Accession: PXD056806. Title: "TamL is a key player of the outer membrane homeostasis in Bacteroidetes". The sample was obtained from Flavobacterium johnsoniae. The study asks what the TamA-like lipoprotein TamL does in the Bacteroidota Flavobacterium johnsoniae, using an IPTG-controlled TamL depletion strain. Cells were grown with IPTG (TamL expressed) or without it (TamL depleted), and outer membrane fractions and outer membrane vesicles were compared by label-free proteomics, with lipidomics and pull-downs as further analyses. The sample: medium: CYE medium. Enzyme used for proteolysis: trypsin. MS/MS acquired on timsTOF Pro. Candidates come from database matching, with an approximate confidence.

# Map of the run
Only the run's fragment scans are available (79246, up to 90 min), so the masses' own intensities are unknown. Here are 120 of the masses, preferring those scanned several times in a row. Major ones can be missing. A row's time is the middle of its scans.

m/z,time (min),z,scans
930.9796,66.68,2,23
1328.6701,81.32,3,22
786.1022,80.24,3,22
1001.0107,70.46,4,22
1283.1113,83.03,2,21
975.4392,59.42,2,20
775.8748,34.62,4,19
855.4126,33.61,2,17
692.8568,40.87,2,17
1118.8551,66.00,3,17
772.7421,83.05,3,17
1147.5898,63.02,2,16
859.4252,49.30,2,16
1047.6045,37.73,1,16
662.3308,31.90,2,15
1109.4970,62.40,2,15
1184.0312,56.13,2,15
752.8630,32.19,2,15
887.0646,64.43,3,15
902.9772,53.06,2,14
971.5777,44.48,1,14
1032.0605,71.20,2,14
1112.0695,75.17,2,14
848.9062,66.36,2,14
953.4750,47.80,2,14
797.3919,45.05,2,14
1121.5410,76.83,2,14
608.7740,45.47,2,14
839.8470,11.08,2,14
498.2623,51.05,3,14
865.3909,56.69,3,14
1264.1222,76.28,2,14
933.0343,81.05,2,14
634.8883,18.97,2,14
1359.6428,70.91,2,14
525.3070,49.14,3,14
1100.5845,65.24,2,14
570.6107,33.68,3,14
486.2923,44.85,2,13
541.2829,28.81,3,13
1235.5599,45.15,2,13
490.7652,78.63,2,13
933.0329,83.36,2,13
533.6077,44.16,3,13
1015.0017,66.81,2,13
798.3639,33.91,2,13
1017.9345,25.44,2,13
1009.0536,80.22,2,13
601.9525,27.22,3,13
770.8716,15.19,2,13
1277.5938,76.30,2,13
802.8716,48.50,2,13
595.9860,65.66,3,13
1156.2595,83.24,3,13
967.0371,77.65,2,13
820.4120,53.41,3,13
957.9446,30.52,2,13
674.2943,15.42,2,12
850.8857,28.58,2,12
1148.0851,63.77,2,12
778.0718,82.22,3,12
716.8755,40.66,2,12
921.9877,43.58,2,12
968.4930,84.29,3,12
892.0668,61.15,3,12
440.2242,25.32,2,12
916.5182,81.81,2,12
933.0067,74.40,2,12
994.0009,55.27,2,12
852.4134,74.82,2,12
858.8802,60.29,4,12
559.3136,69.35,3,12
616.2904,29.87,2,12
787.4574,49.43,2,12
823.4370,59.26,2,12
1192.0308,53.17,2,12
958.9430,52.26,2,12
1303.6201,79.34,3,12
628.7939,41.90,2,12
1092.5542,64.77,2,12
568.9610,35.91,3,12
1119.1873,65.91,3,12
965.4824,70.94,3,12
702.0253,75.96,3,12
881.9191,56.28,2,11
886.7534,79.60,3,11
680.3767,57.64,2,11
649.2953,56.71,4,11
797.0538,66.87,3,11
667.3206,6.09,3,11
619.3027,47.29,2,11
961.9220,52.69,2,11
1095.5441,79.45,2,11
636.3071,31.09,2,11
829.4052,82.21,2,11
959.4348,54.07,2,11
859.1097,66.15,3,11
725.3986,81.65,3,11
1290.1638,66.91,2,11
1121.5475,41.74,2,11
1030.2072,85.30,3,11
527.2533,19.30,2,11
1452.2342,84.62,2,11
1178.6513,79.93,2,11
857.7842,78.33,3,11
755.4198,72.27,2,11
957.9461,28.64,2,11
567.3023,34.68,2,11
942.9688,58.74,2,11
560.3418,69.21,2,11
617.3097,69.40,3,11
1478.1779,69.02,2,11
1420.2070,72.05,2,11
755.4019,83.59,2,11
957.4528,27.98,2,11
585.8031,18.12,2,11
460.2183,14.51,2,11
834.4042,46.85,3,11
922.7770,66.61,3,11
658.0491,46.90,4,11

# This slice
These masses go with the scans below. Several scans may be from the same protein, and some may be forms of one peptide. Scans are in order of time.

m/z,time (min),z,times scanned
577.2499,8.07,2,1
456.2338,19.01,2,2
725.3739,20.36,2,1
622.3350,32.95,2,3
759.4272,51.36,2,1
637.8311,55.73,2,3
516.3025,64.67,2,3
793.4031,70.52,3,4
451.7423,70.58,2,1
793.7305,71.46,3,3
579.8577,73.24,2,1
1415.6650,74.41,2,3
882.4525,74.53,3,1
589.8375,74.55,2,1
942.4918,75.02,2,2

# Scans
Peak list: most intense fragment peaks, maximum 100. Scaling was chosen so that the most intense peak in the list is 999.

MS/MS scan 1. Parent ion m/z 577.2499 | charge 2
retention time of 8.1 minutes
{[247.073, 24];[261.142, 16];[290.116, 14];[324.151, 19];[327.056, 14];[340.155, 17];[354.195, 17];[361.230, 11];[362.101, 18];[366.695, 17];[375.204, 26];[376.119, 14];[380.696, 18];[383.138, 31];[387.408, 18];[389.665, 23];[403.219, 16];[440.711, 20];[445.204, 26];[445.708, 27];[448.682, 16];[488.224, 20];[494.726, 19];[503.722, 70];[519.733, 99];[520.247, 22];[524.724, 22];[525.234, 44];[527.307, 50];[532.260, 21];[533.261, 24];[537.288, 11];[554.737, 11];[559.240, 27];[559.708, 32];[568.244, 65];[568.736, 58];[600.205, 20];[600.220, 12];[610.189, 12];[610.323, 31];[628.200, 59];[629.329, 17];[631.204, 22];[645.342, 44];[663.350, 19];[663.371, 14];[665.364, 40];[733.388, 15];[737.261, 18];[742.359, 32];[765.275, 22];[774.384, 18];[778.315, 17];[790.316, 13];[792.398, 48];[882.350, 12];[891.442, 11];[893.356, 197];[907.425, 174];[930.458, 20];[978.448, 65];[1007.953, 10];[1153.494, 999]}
Peptide candidates: {"DMDEHHKLE": "99%"}
Labelled peaks:
- 261.14: y2
- 663.35: y5
- 792.40: y6
- 907.43: y7
- 519.73: y8++
- 247.07: b2
- 362.10: b3
- 628.20: b5
- 765.28: b6
- 383.14: b6++
- 893.36: b7
- 503.72: b8++
- 645.34: y5-H2O
- 774.38: y6-H2O
- 445.20: y7-H2O++
- 445.71: y7-NH3++
- 610.19: b5-H2O
- 494.73: b8-H2O++
- 600.21: a5
- 737.26: a6
- 568.24: prec-H2O++
- 568.74: prec-NH3++
- 1153.49: prec
- 376.12: int MDE
- 403.22: int HHK
- 532.26: int EHHK

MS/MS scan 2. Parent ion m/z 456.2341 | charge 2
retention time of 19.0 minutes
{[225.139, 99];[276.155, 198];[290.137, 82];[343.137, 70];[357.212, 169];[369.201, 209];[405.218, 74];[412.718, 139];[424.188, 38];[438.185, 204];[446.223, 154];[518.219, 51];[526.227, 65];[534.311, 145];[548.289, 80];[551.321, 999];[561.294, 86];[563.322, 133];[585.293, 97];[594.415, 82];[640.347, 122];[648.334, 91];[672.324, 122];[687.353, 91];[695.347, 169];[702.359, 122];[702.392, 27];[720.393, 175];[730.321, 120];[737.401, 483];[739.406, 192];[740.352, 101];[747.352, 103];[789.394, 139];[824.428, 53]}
Peptide candidates: {"SSWFKEK": "99%"}
Labelled peaks:
- 276.16: y2
- 551.32: y4
- 737.40: y5
- 369.20: y5++
- 824.43: y6
- 412.72: y6++
- 343.14: b3-H2O

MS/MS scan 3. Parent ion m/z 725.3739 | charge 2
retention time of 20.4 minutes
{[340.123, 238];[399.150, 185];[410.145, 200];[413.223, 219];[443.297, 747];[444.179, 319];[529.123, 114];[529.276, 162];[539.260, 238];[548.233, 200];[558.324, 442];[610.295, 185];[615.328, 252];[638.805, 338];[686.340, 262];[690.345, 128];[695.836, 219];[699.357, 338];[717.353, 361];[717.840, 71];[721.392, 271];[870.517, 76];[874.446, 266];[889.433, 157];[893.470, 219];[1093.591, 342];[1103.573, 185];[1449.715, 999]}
Peptide candidates: {"ANNGSIATYDPAKK": "90%"}
Labelled peaks:
- 443.30: y4
- 558.32: y5
- 721.39: y6
- 893.47: y8
- 1093.59: y10
- 444.18: b5
- 340.12: b4-NH3
- 539.26: b6-H2O
- 610.30: b7-H2O

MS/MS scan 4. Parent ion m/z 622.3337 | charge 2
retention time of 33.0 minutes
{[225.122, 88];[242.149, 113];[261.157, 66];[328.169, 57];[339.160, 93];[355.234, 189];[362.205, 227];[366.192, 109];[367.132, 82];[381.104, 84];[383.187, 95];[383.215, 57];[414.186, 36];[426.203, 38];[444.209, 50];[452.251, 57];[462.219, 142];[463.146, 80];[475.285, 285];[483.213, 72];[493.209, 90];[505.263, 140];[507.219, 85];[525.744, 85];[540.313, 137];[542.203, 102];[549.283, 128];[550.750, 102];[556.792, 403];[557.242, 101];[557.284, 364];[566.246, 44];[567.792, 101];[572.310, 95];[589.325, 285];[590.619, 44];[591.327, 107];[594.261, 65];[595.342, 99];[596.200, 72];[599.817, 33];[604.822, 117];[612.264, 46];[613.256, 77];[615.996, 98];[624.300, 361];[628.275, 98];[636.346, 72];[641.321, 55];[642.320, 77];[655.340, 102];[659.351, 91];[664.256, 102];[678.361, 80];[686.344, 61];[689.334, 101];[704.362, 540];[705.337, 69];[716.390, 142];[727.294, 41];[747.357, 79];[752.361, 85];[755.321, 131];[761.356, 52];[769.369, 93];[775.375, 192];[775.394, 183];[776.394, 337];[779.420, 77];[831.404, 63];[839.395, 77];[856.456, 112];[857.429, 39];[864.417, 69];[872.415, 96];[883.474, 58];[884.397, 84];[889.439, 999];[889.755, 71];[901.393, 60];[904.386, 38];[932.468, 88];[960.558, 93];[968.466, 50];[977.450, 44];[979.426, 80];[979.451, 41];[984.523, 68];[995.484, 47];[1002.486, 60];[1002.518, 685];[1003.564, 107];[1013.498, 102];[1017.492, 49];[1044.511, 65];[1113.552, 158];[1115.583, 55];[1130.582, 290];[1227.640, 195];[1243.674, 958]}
Peptide candidates: {"IQLNAN(deam)NITNK": "98%"}
Labelled peaks:
- 261.16: y2
- 362.21: y3
- 475.29: y4
- 589.33: y5
- 704.36: y6
- 775.39: y7
- 889.44: y8
- 1002.52: y9
- 1130.58: y10
- 242.15: b2
- 355.23: b3
- 540.31: b5
- 655.34: b6
- 572.31: y5-NH3
- 686.34: y6-H2O
- 872.42: y8-NH3
- 984.52: y9-H2O
- 1113.55: y10-NH3
- 556.79: y10-H2O++
- 557.28: y10-NH3++
- 225.12: b2-NH3
- 452.25: b4-NH3
- 752.36: b7-NH3
- 444.21: int N(deam)NIT

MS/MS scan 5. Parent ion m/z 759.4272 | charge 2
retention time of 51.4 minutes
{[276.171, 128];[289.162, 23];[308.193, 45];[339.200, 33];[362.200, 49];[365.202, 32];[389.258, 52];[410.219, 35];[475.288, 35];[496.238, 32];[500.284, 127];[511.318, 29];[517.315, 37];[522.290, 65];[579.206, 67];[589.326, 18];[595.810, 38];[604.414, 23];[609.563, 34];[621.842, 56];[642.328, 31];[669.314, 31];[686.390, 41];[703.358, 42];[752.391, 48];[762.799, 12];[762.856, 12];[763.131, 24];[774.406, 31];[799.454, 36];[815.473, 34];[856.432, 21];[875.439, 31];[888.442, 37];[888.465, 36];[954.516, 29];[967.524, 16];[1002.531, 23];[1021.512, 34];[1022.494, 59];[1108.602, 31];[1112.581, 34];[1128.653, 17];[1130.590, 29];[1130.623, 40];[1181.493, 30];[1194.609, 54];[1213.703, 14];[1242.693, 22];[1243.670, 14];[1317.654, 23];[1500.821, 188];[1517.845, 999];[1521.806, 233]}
Relative to scan 4, the neutral mass is about 274.19 Da heavier. Recurring here: scan 4's y3, y4 and y5.
Peptide candidates: {"FKIQLNANNITNK": "99%"}
Labelled peaks:
- 362.20: y3
- 475.29: y4
- 589.33: y5
- 774.41: y7
- 888.44: y8
- 1242.69: y11
- 621.84: y11++
- 276.17: b2
- 389.26: b3
- 517.32: b4
- 815.47: b7
- 522.29: b9++
- 1112.58: y10-NH3
- 500.28: b4-NH3
- 1517.85: prec

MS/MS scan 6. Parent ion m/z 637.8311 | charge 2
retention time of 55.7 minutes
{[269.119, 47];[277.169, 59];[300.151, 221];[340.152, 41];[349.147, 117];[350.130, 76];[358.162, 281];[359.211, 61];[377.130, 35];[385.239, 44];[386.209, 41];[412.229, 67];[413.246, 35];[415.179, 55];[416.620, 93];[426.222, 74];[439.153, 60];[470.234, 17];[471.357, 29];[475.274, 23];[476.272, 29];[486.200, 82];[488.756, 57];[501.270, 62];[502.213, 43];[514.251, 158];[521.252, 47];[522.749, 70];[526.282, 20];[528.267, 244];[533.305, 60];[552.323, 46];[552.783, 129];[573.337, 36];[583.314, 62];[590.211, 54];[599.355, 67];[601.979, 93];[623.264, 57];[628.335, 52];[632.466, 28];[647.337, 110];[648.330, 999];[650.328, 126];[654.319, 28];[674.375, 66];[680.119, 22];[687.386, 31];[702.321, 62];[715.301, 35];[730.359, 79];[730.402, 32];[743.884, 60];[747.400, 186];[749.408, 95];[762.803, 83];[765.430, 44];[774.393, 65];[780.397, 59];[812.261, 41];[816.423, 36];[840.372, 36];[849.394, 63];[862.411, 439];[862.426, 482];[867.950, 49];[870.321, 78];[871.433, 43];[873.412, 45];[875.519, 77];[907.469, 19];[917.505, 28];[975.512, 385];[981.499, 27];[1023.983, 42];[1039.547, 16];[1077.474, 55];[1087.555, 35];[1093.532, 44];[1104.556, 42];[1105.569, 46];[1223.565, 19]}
Peptide candidates: {"GIEIDVN(deam)GSITR": "99%"}
Labelled peaks:
- 533.31: y5
- 648.33: y6
- 747.40: y7
- 862.43: y8
- 975.51: y9
- 1104.56: y10
- 552.78: y10++
- 528.27: b5
- 981.50: b10-H2O
- 340.15: int EID-H2O
- 358.16: int EID
- 1105.57: y10 isotope

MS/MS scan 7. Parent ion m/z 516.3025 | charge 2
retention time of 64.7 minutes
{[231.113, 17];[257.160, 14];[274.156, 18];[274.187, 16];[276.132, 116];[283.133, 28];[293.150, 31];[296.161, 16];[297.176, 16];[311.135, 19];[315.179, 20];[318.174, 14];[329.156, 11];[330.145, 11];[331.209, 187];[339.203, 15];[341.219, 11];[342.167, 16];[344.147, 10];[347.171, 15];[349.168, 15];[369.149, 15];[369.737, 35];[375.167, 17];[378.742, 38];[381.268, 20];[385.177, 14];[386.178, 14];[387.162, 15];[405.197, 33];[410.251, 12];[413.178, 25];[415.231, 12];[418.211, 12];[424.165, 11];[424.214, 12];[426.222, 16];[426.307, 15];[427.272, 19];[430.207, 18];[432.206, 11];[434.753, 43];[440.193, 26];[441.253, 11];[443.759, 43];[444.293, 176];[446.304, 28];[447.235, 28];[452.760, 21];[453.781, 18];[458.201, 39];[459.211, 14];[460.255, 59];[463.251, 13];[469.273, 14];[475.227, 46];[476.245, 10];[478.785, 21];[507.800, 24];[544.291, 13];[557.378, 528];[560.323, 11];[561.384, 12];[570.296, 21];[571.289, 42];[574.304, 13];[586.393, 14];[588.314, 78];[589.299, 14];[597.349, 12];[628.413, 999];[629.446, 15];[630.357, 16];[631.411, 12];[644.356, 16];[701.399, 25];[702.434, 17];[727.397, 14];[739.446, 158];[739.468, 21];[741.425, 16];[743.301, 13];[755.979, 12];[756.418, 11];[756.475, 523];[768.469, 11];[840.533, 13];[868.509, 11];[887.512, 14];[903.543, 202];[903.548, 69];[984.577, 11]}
Peptide candidates: {"GAFQALIGVR": "99%"}
Labelled peaks:
- 274.19: y2
- 331.21: y3
- 444.29: y4
- 557.38: y5
- 628.41: y6
- 756.48: y7
- 378.74: y7++
- 903.54: y8
- 276.13: b3
- 475.23: b5
- 588.31: b6
- 701.40: b7
- 257.16: y2-NH3
- 427.27: y4-NH3
- 739.45: y7-NH3
- 443.76: y8-NH3++
- 386.18: b4-H2O
- 387.16: b4-NH3
- 458.20: b5-NH3
- 571.29: b6-NH3
- 447.24: a5
- 560.32: a6
- 347.17: int AFQ
- 418.21: int AFQA
- 460.26: int FQAL

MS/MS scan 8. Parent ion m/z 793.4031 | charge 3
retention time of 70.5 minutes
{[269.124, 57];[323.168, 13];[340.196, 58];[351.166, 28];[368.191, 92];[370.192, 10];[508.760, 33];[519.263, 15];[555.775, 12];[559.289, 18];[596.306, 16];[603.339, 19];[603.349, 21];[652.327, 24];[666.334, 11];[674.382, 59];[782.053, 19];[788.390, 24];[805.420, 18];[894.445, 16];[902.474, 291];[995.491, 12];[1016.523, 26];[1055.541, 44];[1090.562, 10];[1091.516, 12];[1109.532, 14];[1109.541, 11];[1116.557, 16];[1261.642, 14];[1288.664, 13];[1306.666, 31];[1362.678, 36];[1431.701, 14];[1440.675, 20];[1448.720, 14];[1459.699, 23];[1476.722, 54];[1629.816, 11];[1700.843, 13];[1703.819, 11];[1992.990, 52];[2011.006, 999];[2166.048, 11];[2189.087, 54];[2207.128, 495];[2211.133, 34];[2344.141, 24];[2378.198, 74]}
Peptide candidates: {"GNPVPNVAHFDLTNPMASQQLK": "99%"}
Labelled peaks:
- 603.35: y5
- 674.38: y6
- 805.42: y7
- 902.47: y8
- 1016.52: y9
- 508.76: y9++
- 559.29: y10++
- 1629.82: y14
- 1700.84: y15
- 2011.01: y18
- 1055.54: y19++
- 2207.13: y20
- 269.12: b3
- 368.19: b4
- 1261.64: b12
- 1362.68: b13
- 1476.72: b14
- 1116.56: b21++
- 788.39: y7-NH3
- 1992.99: y18-H2O
- 2189.09: y20-H2O
- 351.17: b4-NH3
- 1459.70: b14-NH3
- 340.20: a4
- 1448.72: a14
- 2378.20: prec
- 666.33: int PNVAHF

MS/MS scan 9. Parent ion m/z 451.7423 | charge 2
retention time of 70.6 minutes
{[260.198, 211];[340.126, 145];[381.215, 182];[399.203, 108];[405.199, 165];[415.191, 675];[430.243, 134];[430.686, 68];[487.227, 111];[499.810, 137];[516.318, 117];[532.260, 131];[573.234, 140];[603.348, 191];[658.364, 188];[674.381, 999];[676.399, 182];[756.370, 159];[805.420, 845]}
Relative to scan 8, the neutral mass is about 1475.72 Da lighter. Recurring here: that scan's y5, y6 and y7.
Peptide candidates: {"PMASQQLK": "99%"}
Labelled peaks:
- 260.20: y2
- 516.32: y4
- 603.35: y5
- 674.38: y6
- 805.42: y7
- 756.37: b7
- 415.19: int ASQQ

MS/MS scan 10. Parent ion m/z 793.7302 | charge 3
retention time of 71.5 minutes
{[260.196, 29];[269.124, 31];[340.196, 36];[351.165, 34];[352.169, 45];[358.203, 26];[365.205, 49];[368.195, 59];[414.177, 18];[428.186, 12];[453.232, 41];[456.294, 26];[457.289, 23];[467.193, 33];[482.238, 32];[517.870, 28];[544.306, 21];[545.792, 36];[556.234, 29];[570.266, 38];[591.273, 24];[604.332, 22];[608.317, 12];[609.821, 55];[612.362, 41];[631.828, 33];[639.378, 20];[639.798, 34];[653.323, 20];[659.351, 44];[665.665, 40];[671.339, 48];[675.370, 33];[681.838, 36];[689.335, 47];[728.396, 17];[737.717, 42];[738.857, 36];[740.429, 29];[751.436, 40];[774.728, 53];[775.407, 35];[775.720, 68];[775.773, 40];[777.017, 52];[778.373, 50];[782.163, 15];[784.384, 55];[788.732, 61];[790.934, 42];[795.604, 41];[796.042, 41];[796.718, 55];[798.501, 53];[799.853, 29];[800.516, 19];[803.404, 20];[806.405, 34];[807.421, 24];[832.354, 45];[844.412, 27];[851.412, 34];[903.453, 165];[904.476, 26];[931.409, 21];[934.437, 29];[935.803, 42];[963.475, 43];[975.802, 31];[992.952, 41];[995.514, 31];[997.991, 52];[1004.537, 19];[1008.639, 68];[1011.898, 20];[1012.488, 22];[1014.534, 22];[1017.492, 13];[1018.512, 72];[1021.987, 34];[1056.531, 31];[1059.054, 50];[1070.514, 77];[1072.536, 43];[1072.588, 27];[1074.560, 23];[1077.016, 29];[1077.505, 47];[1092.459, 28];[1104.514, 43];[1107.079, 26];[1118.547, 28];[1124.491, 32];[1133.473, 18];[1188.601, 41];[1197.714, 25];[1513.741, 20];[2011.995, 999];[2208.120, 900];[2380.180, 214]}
Peptide candidates: {"GNPVPNVAHFDLTNPMASQQ(deam)LK": "45%", "GNPVPNVAHFDLTNPMASQ(deam)QLK": "45%"}
The site of the modification is ambiguous.
Labelled peaks for the first candidate:
- 260.20: y2
- 604.33: y5
- 675.37: y6
- 806.41: y7
- 903.45: y8
- 1017.49: y9
- 1118.55: y10
- 851.41: y15++
- 2012.00: y18
- 2208.12: y20
- 269.12: b3
- 368.20: b4
- 681.84: b13++
- 738.86: b14++
- 997.99: y18-NH3++
- 351.17: b4-NH3
- 778.37: b15-H2O++
- 844.41: b16-NH3++
- 340.20: a4
- 414.18: int NPMA

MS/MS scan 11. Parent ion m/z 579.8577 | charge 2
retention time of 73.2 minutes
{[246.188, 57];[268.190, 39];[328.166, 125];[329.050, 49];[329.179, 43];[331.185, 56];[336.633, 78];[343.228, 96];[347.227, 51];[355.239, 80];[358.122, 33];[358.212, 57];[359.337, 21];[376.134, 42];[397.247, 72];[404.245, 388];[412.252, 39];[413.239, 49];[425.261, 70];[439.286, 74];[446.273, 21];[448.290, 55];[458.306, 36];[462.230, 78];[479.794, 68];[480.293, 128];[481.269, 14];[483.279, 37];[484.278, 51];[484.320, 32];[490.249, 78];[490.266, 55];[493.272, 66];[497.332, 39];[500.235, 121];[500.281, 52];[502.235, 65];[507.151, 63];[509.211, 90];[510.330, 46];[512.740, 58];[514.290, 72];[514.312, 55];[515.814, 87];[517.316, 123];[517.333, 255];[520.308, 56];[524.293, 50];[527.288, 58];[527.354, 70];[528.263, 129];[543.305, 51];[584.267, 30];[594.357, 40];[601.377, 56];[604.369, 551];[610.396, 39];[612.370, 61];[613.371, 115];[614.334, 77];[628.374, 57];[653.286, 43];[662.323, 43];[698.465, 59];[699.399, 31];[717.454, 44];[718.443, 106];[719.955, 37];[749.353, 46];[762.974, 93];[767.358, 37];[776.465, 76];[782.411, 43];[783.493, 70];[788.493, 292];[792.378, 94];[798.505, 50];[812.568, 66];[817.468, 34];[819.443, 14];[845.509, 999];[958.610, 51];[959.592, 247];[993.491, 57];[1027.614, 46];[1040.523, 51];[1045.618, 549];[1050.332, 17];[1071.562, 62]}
Peptide candidates: {"ISIGALSLGISK": "99%"}
Labelled peaks:
- 347.23: y3
- 404.25: y4
- 517.33: y5
- 604.37: y6
- 717.45: y7
- 788.49: y8
- 845.51: y9
- 958.61: y10
- 479.79: y10++
- 1045.62: y11
- 1027.61: y11-H2O
- 514.31: y11-H2O++
- 329.18: int SIGA

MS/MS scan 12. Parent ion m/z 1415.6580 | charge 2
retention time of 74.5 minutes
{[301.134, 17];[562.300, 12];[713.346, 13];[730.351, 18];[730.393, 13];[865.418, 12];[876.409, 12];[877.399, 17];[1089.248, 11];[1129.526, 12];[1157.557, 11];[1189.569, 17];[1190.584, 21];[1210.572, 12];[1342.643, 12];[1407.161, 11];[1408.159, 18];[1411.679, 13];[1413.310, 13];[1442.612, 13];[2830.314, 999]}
Peptide candidates: {"NWSISAAYSYNEAAITESPVDSEIGR": "60%"}
Labelled peaks:
- 1189.57: y11
- 301.13: b2
- 730.35: b7
- 1407.16: prec-NH3++
- 2830.31: prec

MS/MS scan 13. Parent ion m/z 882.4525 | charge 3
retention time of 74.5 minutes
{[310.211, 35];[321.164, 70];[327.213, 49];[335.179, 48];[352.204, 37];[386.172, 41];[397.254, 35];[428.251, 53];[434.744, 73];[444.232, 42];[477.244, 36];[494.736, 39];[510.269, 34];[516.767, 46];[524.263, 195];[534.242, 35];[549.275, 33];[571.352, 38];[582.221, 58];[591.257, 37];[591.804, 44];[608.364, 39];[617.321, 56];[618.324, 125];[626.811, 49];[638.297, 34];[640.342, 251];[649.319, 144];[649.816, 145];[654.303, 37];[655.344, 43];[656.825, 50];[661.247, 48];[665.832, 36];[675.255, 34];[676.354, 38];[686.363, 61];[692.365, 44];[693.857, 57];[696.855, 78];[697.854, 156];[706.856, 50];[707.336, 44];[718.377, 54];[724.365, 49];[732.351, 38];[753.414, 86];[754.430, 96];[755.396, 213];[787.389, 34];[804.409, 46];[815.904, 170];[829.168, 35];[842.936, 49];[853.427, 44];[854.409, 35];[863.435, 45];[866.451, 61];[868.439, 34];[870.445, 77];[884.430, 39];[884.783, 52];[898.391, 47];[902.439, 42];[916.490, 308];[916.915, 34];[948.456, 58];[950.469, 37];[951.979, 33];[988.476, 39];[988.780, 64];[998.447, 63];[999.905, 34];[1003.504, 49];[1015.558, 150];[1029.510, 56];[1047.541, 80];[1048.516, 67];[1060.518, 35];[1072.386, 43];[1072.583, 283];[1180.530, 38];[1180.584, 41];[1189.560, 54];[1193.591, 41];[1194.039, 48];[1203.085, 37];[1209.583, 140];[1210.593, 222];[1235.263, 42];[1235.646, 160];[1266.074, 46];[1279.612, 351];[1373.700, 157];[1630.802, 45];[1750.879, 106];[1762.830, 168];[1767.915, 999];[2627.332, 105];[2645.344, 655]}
Peptide candidates: {"VARPFDPTYYSLYGVYLQDHIK": "99%"}
Labelled peaks:
- 397.25: y3
- 640.34: y5
- 753.41: y6
- 916.49: y7
- 1015.56: y8
- 1072.58: y9
- 1235.65: y10
- 618.32: y10++
- 718.38: y12++
- 327.21: b3
- 686.36: b6
- 1047.54: b9
- 524.26: b9++
- 1210.59: b10
- 649.32: b11++
- 787.39: b13++
- 1630.80: b14
- 815.90: b14++
- 1003.50: b17++
- 1193.59: b20++
- 866.45: b8-H2O
- 1029.51: b9-H2O
- 1279.61: b11-H2O
- 696.86: b12-H2O++
- 2645.34: prec
- 649.82: b11++ isotope

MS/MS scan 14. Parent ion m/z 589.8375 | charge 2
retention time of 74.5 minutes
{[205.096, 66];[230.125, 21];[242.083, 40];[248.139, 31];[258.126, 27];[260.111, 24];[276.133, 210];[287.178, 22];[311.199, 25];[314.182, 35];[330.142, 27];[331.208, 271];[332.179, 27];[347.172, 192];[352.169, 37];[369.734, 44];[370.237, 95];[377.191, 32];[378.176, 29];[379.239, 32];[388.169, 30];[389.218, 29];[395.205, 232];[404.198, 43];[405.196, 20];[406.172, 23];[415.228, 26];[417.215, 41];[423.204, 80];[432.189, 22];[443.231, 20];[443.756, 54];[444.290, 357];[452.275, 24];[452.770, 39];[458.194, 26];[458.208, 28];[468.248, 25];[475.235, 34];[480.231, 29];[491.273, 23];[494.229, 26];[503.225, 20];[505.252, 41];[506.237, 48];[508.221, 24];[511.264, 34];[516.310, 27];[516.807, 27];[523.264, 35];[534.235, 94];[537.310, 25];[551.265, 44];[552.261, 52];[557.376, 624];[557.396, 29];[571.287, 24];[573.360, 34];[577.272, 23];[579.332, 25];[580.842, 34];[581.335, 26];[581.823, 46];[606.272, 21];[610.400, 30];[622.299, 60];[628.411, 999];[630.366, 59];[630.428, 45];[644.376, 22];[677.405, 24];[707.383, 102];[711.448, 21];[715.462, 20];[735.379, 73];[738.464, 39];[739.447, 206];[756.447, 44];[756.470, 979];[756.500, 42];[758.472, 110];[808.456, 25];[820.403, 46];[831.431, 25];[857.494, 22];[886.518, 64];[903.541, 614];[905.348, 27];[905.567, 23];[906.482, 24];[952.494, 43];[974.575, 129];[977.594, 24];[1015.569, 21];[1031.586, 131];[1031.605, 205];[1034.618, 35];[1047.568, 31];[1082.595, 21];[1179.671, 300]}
Compared with scan 7, this peptide measures about 147.07 Da heavier. Shared peaks include that scan's y3, y4, y5, y6, y7 and y8. Moved by the same mass, divided by the ion's charge: that scan's b3 to 423.20 (b4 here), b5 to 622.30 (b6 here), b6 to 735.38 (b7 here), y7++ to 452.28 (y8++ here).
Peptide candidates: {"FGAFQALIGVR": "99%"}
Labelled peaks:
- 331.21: y3
- 444.29: y4
- 557.38: y5
- 628.41: y6
- 756.47: y7
- 903.54: y8
- 452.28: y8++
- 974.58: y9
- 1031.61: y10
- 516.31: y10++
- 205.10: b2
- 276.13: b3
- 423.20: b4
- 551.27: b5
- 622.30: b6
- 735.38: b7
- 314.18: y3-NH3
- 739.45: y7-NH3
- 886.52: y8-NH3
- 443.76: y8-NH3++
- 258.13: b3-H2O
- 405.20: b4-H2O
- 534.24: b5-NH3
- 831.43: b8-NH3
- 248.14: a3
- 395.21: a4
- 523.26: a5
- 707.38: a7
- 580.84: prec-H2O++
- 581.34: prec-NH3++
- 347.17: int AFQ
- 516.81: y10++ isotope

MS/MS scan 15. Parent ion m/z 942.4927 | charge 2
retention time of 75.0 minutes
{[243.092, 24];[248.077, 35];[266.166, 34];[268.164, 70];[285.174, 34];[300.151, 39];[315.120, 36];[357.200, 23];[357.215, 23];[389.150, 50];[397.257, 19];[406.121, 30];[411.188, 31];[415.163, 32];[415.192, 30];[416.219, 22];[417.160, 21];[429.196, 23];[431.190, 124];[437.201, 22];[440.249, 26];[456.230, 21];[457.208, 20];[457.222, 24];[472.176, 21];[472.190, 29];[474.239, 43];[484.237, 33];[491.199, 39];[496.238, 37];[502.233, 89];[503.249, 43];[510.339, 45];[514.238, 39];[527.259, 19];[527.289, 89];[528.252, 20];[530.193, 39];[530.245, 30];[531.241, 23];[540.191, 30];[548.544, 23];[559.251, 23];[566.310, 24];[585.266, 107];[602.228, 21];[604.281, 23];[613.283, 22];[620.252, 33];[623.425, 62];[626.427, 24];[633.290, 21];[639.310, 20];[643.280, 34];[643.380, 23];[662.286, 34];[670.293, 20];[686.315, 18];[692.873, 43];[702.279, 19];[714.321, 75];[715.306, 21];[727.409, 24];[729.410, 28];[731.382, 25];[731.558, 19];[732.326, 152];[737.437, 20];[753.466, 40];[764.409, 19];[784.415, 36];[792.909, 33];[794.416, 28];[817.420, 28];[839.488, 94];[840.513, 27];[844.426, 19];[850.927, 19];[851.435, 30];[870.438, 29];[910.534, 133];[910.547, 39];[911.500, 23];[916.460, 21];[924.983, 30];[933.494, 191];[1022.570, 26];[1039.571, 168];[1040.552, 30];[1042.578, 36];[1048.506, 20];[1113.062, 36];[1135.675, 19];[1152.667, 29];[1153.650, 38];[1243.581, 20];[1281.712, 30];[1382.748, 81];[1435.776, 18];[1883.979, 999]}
Peptide candidates: {"LADMATEIEASELLLHK": "99%"}
Labelled peaks:
- 397.26: y3
- 510.34: y4
- 623.43: y5
- 839.49: y7
- 910.53: y8
- 1039.57: y9
- 1152.67: y10
- 1281.71: y11
- 1382.75: y12
- 727.41: y13++
- 792.91: y14++
- 300.15: b3
- 431.19: b4
- 502.23: b5
- 732.33: b7
- 1022.57: y9-NH3
- 1435.78: y13-H2O
- 784.42: y14-NH3++
- 585.27: b6-H2O
- 714.32: b7-H2O
- 474.24: a5
- 933.49: prec-H2O++
- 1883.98: prec
- 389.15: int ADMA
- 417.16: int EASE

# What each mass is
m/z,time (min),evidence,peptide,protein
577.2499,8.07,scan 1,DMDEHHKLE,Multidrug efflux pump Tap (A0A1M5TFB4)
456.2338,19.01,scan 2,SSWFKEK,TonB-dependent siderophore receptor (A5FCM0)
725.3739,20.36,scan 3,ANNGSIATYDPAKK,TonB-dependent siderophore receptor (A5FCM0)
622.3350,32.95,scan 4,IQLNAN(deam)NITNK,TonB-dependent siderophore receptor (A5FCM0)
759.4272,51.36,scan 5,FKIQLNANNITNK,TonB-dependent siderophore receptor (A5FCM0)
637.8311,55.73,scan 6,GIEIDVN(deam)GSITR,TonB-dependent siderophore receptor (A5FCM0)
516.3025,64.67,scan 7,GAFQALIGVR,TonB-dependent siderophore receptor (A5FCM0)
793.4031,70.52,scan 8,GNPVPNVAHFDLTNPMASQQLK,TonB-dependent siderophore receptor (A5FCM0)
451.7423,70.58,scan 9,PMASQQLK,TonB-dependent siderophore receptor (A5FCM0)
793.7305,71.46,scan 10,GNPVPNVAHFDLTNPMASQQ(deam)LK (site uncertain),TonB-dependent siderophore receptor (A5FCM0)
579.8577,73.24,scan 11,ISIGALSLGISK,Cyclohex-1-ene-1-carbonyl-CoA dehydrogenase (A0A1M5U932)
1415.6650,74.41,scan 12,NWSISAAYSYNEAAITESPVDSEIGR (uncertain),"TonB-dependent siderophore receptor (A5FCM0), if the peptide is right"
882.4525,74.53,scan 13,VARPFDPTYYSLYGVYLQDHIK,TonB-dependent siderophore receptor (A5FCM0)
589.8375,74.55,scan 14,FGAFQALIGVR,TonB-dependent siderophore receptor (A5FCM0)
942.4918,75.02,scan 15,LADMATEIEASELLLHK,Cyclohex-1-ene-1-carbonyl-CoA dehydrogenase (A0A1M5U932)

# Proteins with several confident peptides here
- Scans 2, 3, 4, 5, 6, 7, 8, 9, 10, 13 and 14: 10 peptides of TonB-dependent siderophore receptor (Fjoh_4039, A5FCM0). These scans cover residues 467-480, 489-510, 518-550, 628-634, 672-683 and 774-786 of its 814 residues. Scan 12 may belong here too.
- Scans 11 and 15: 2 peptides of Cyclohex-1-ene-1-carbonyl-CoA dehydrogenase (SAMN05444388_11358, A0A1M5U932). These scans cover residues 244-255 and 285-301 of its 380 residues.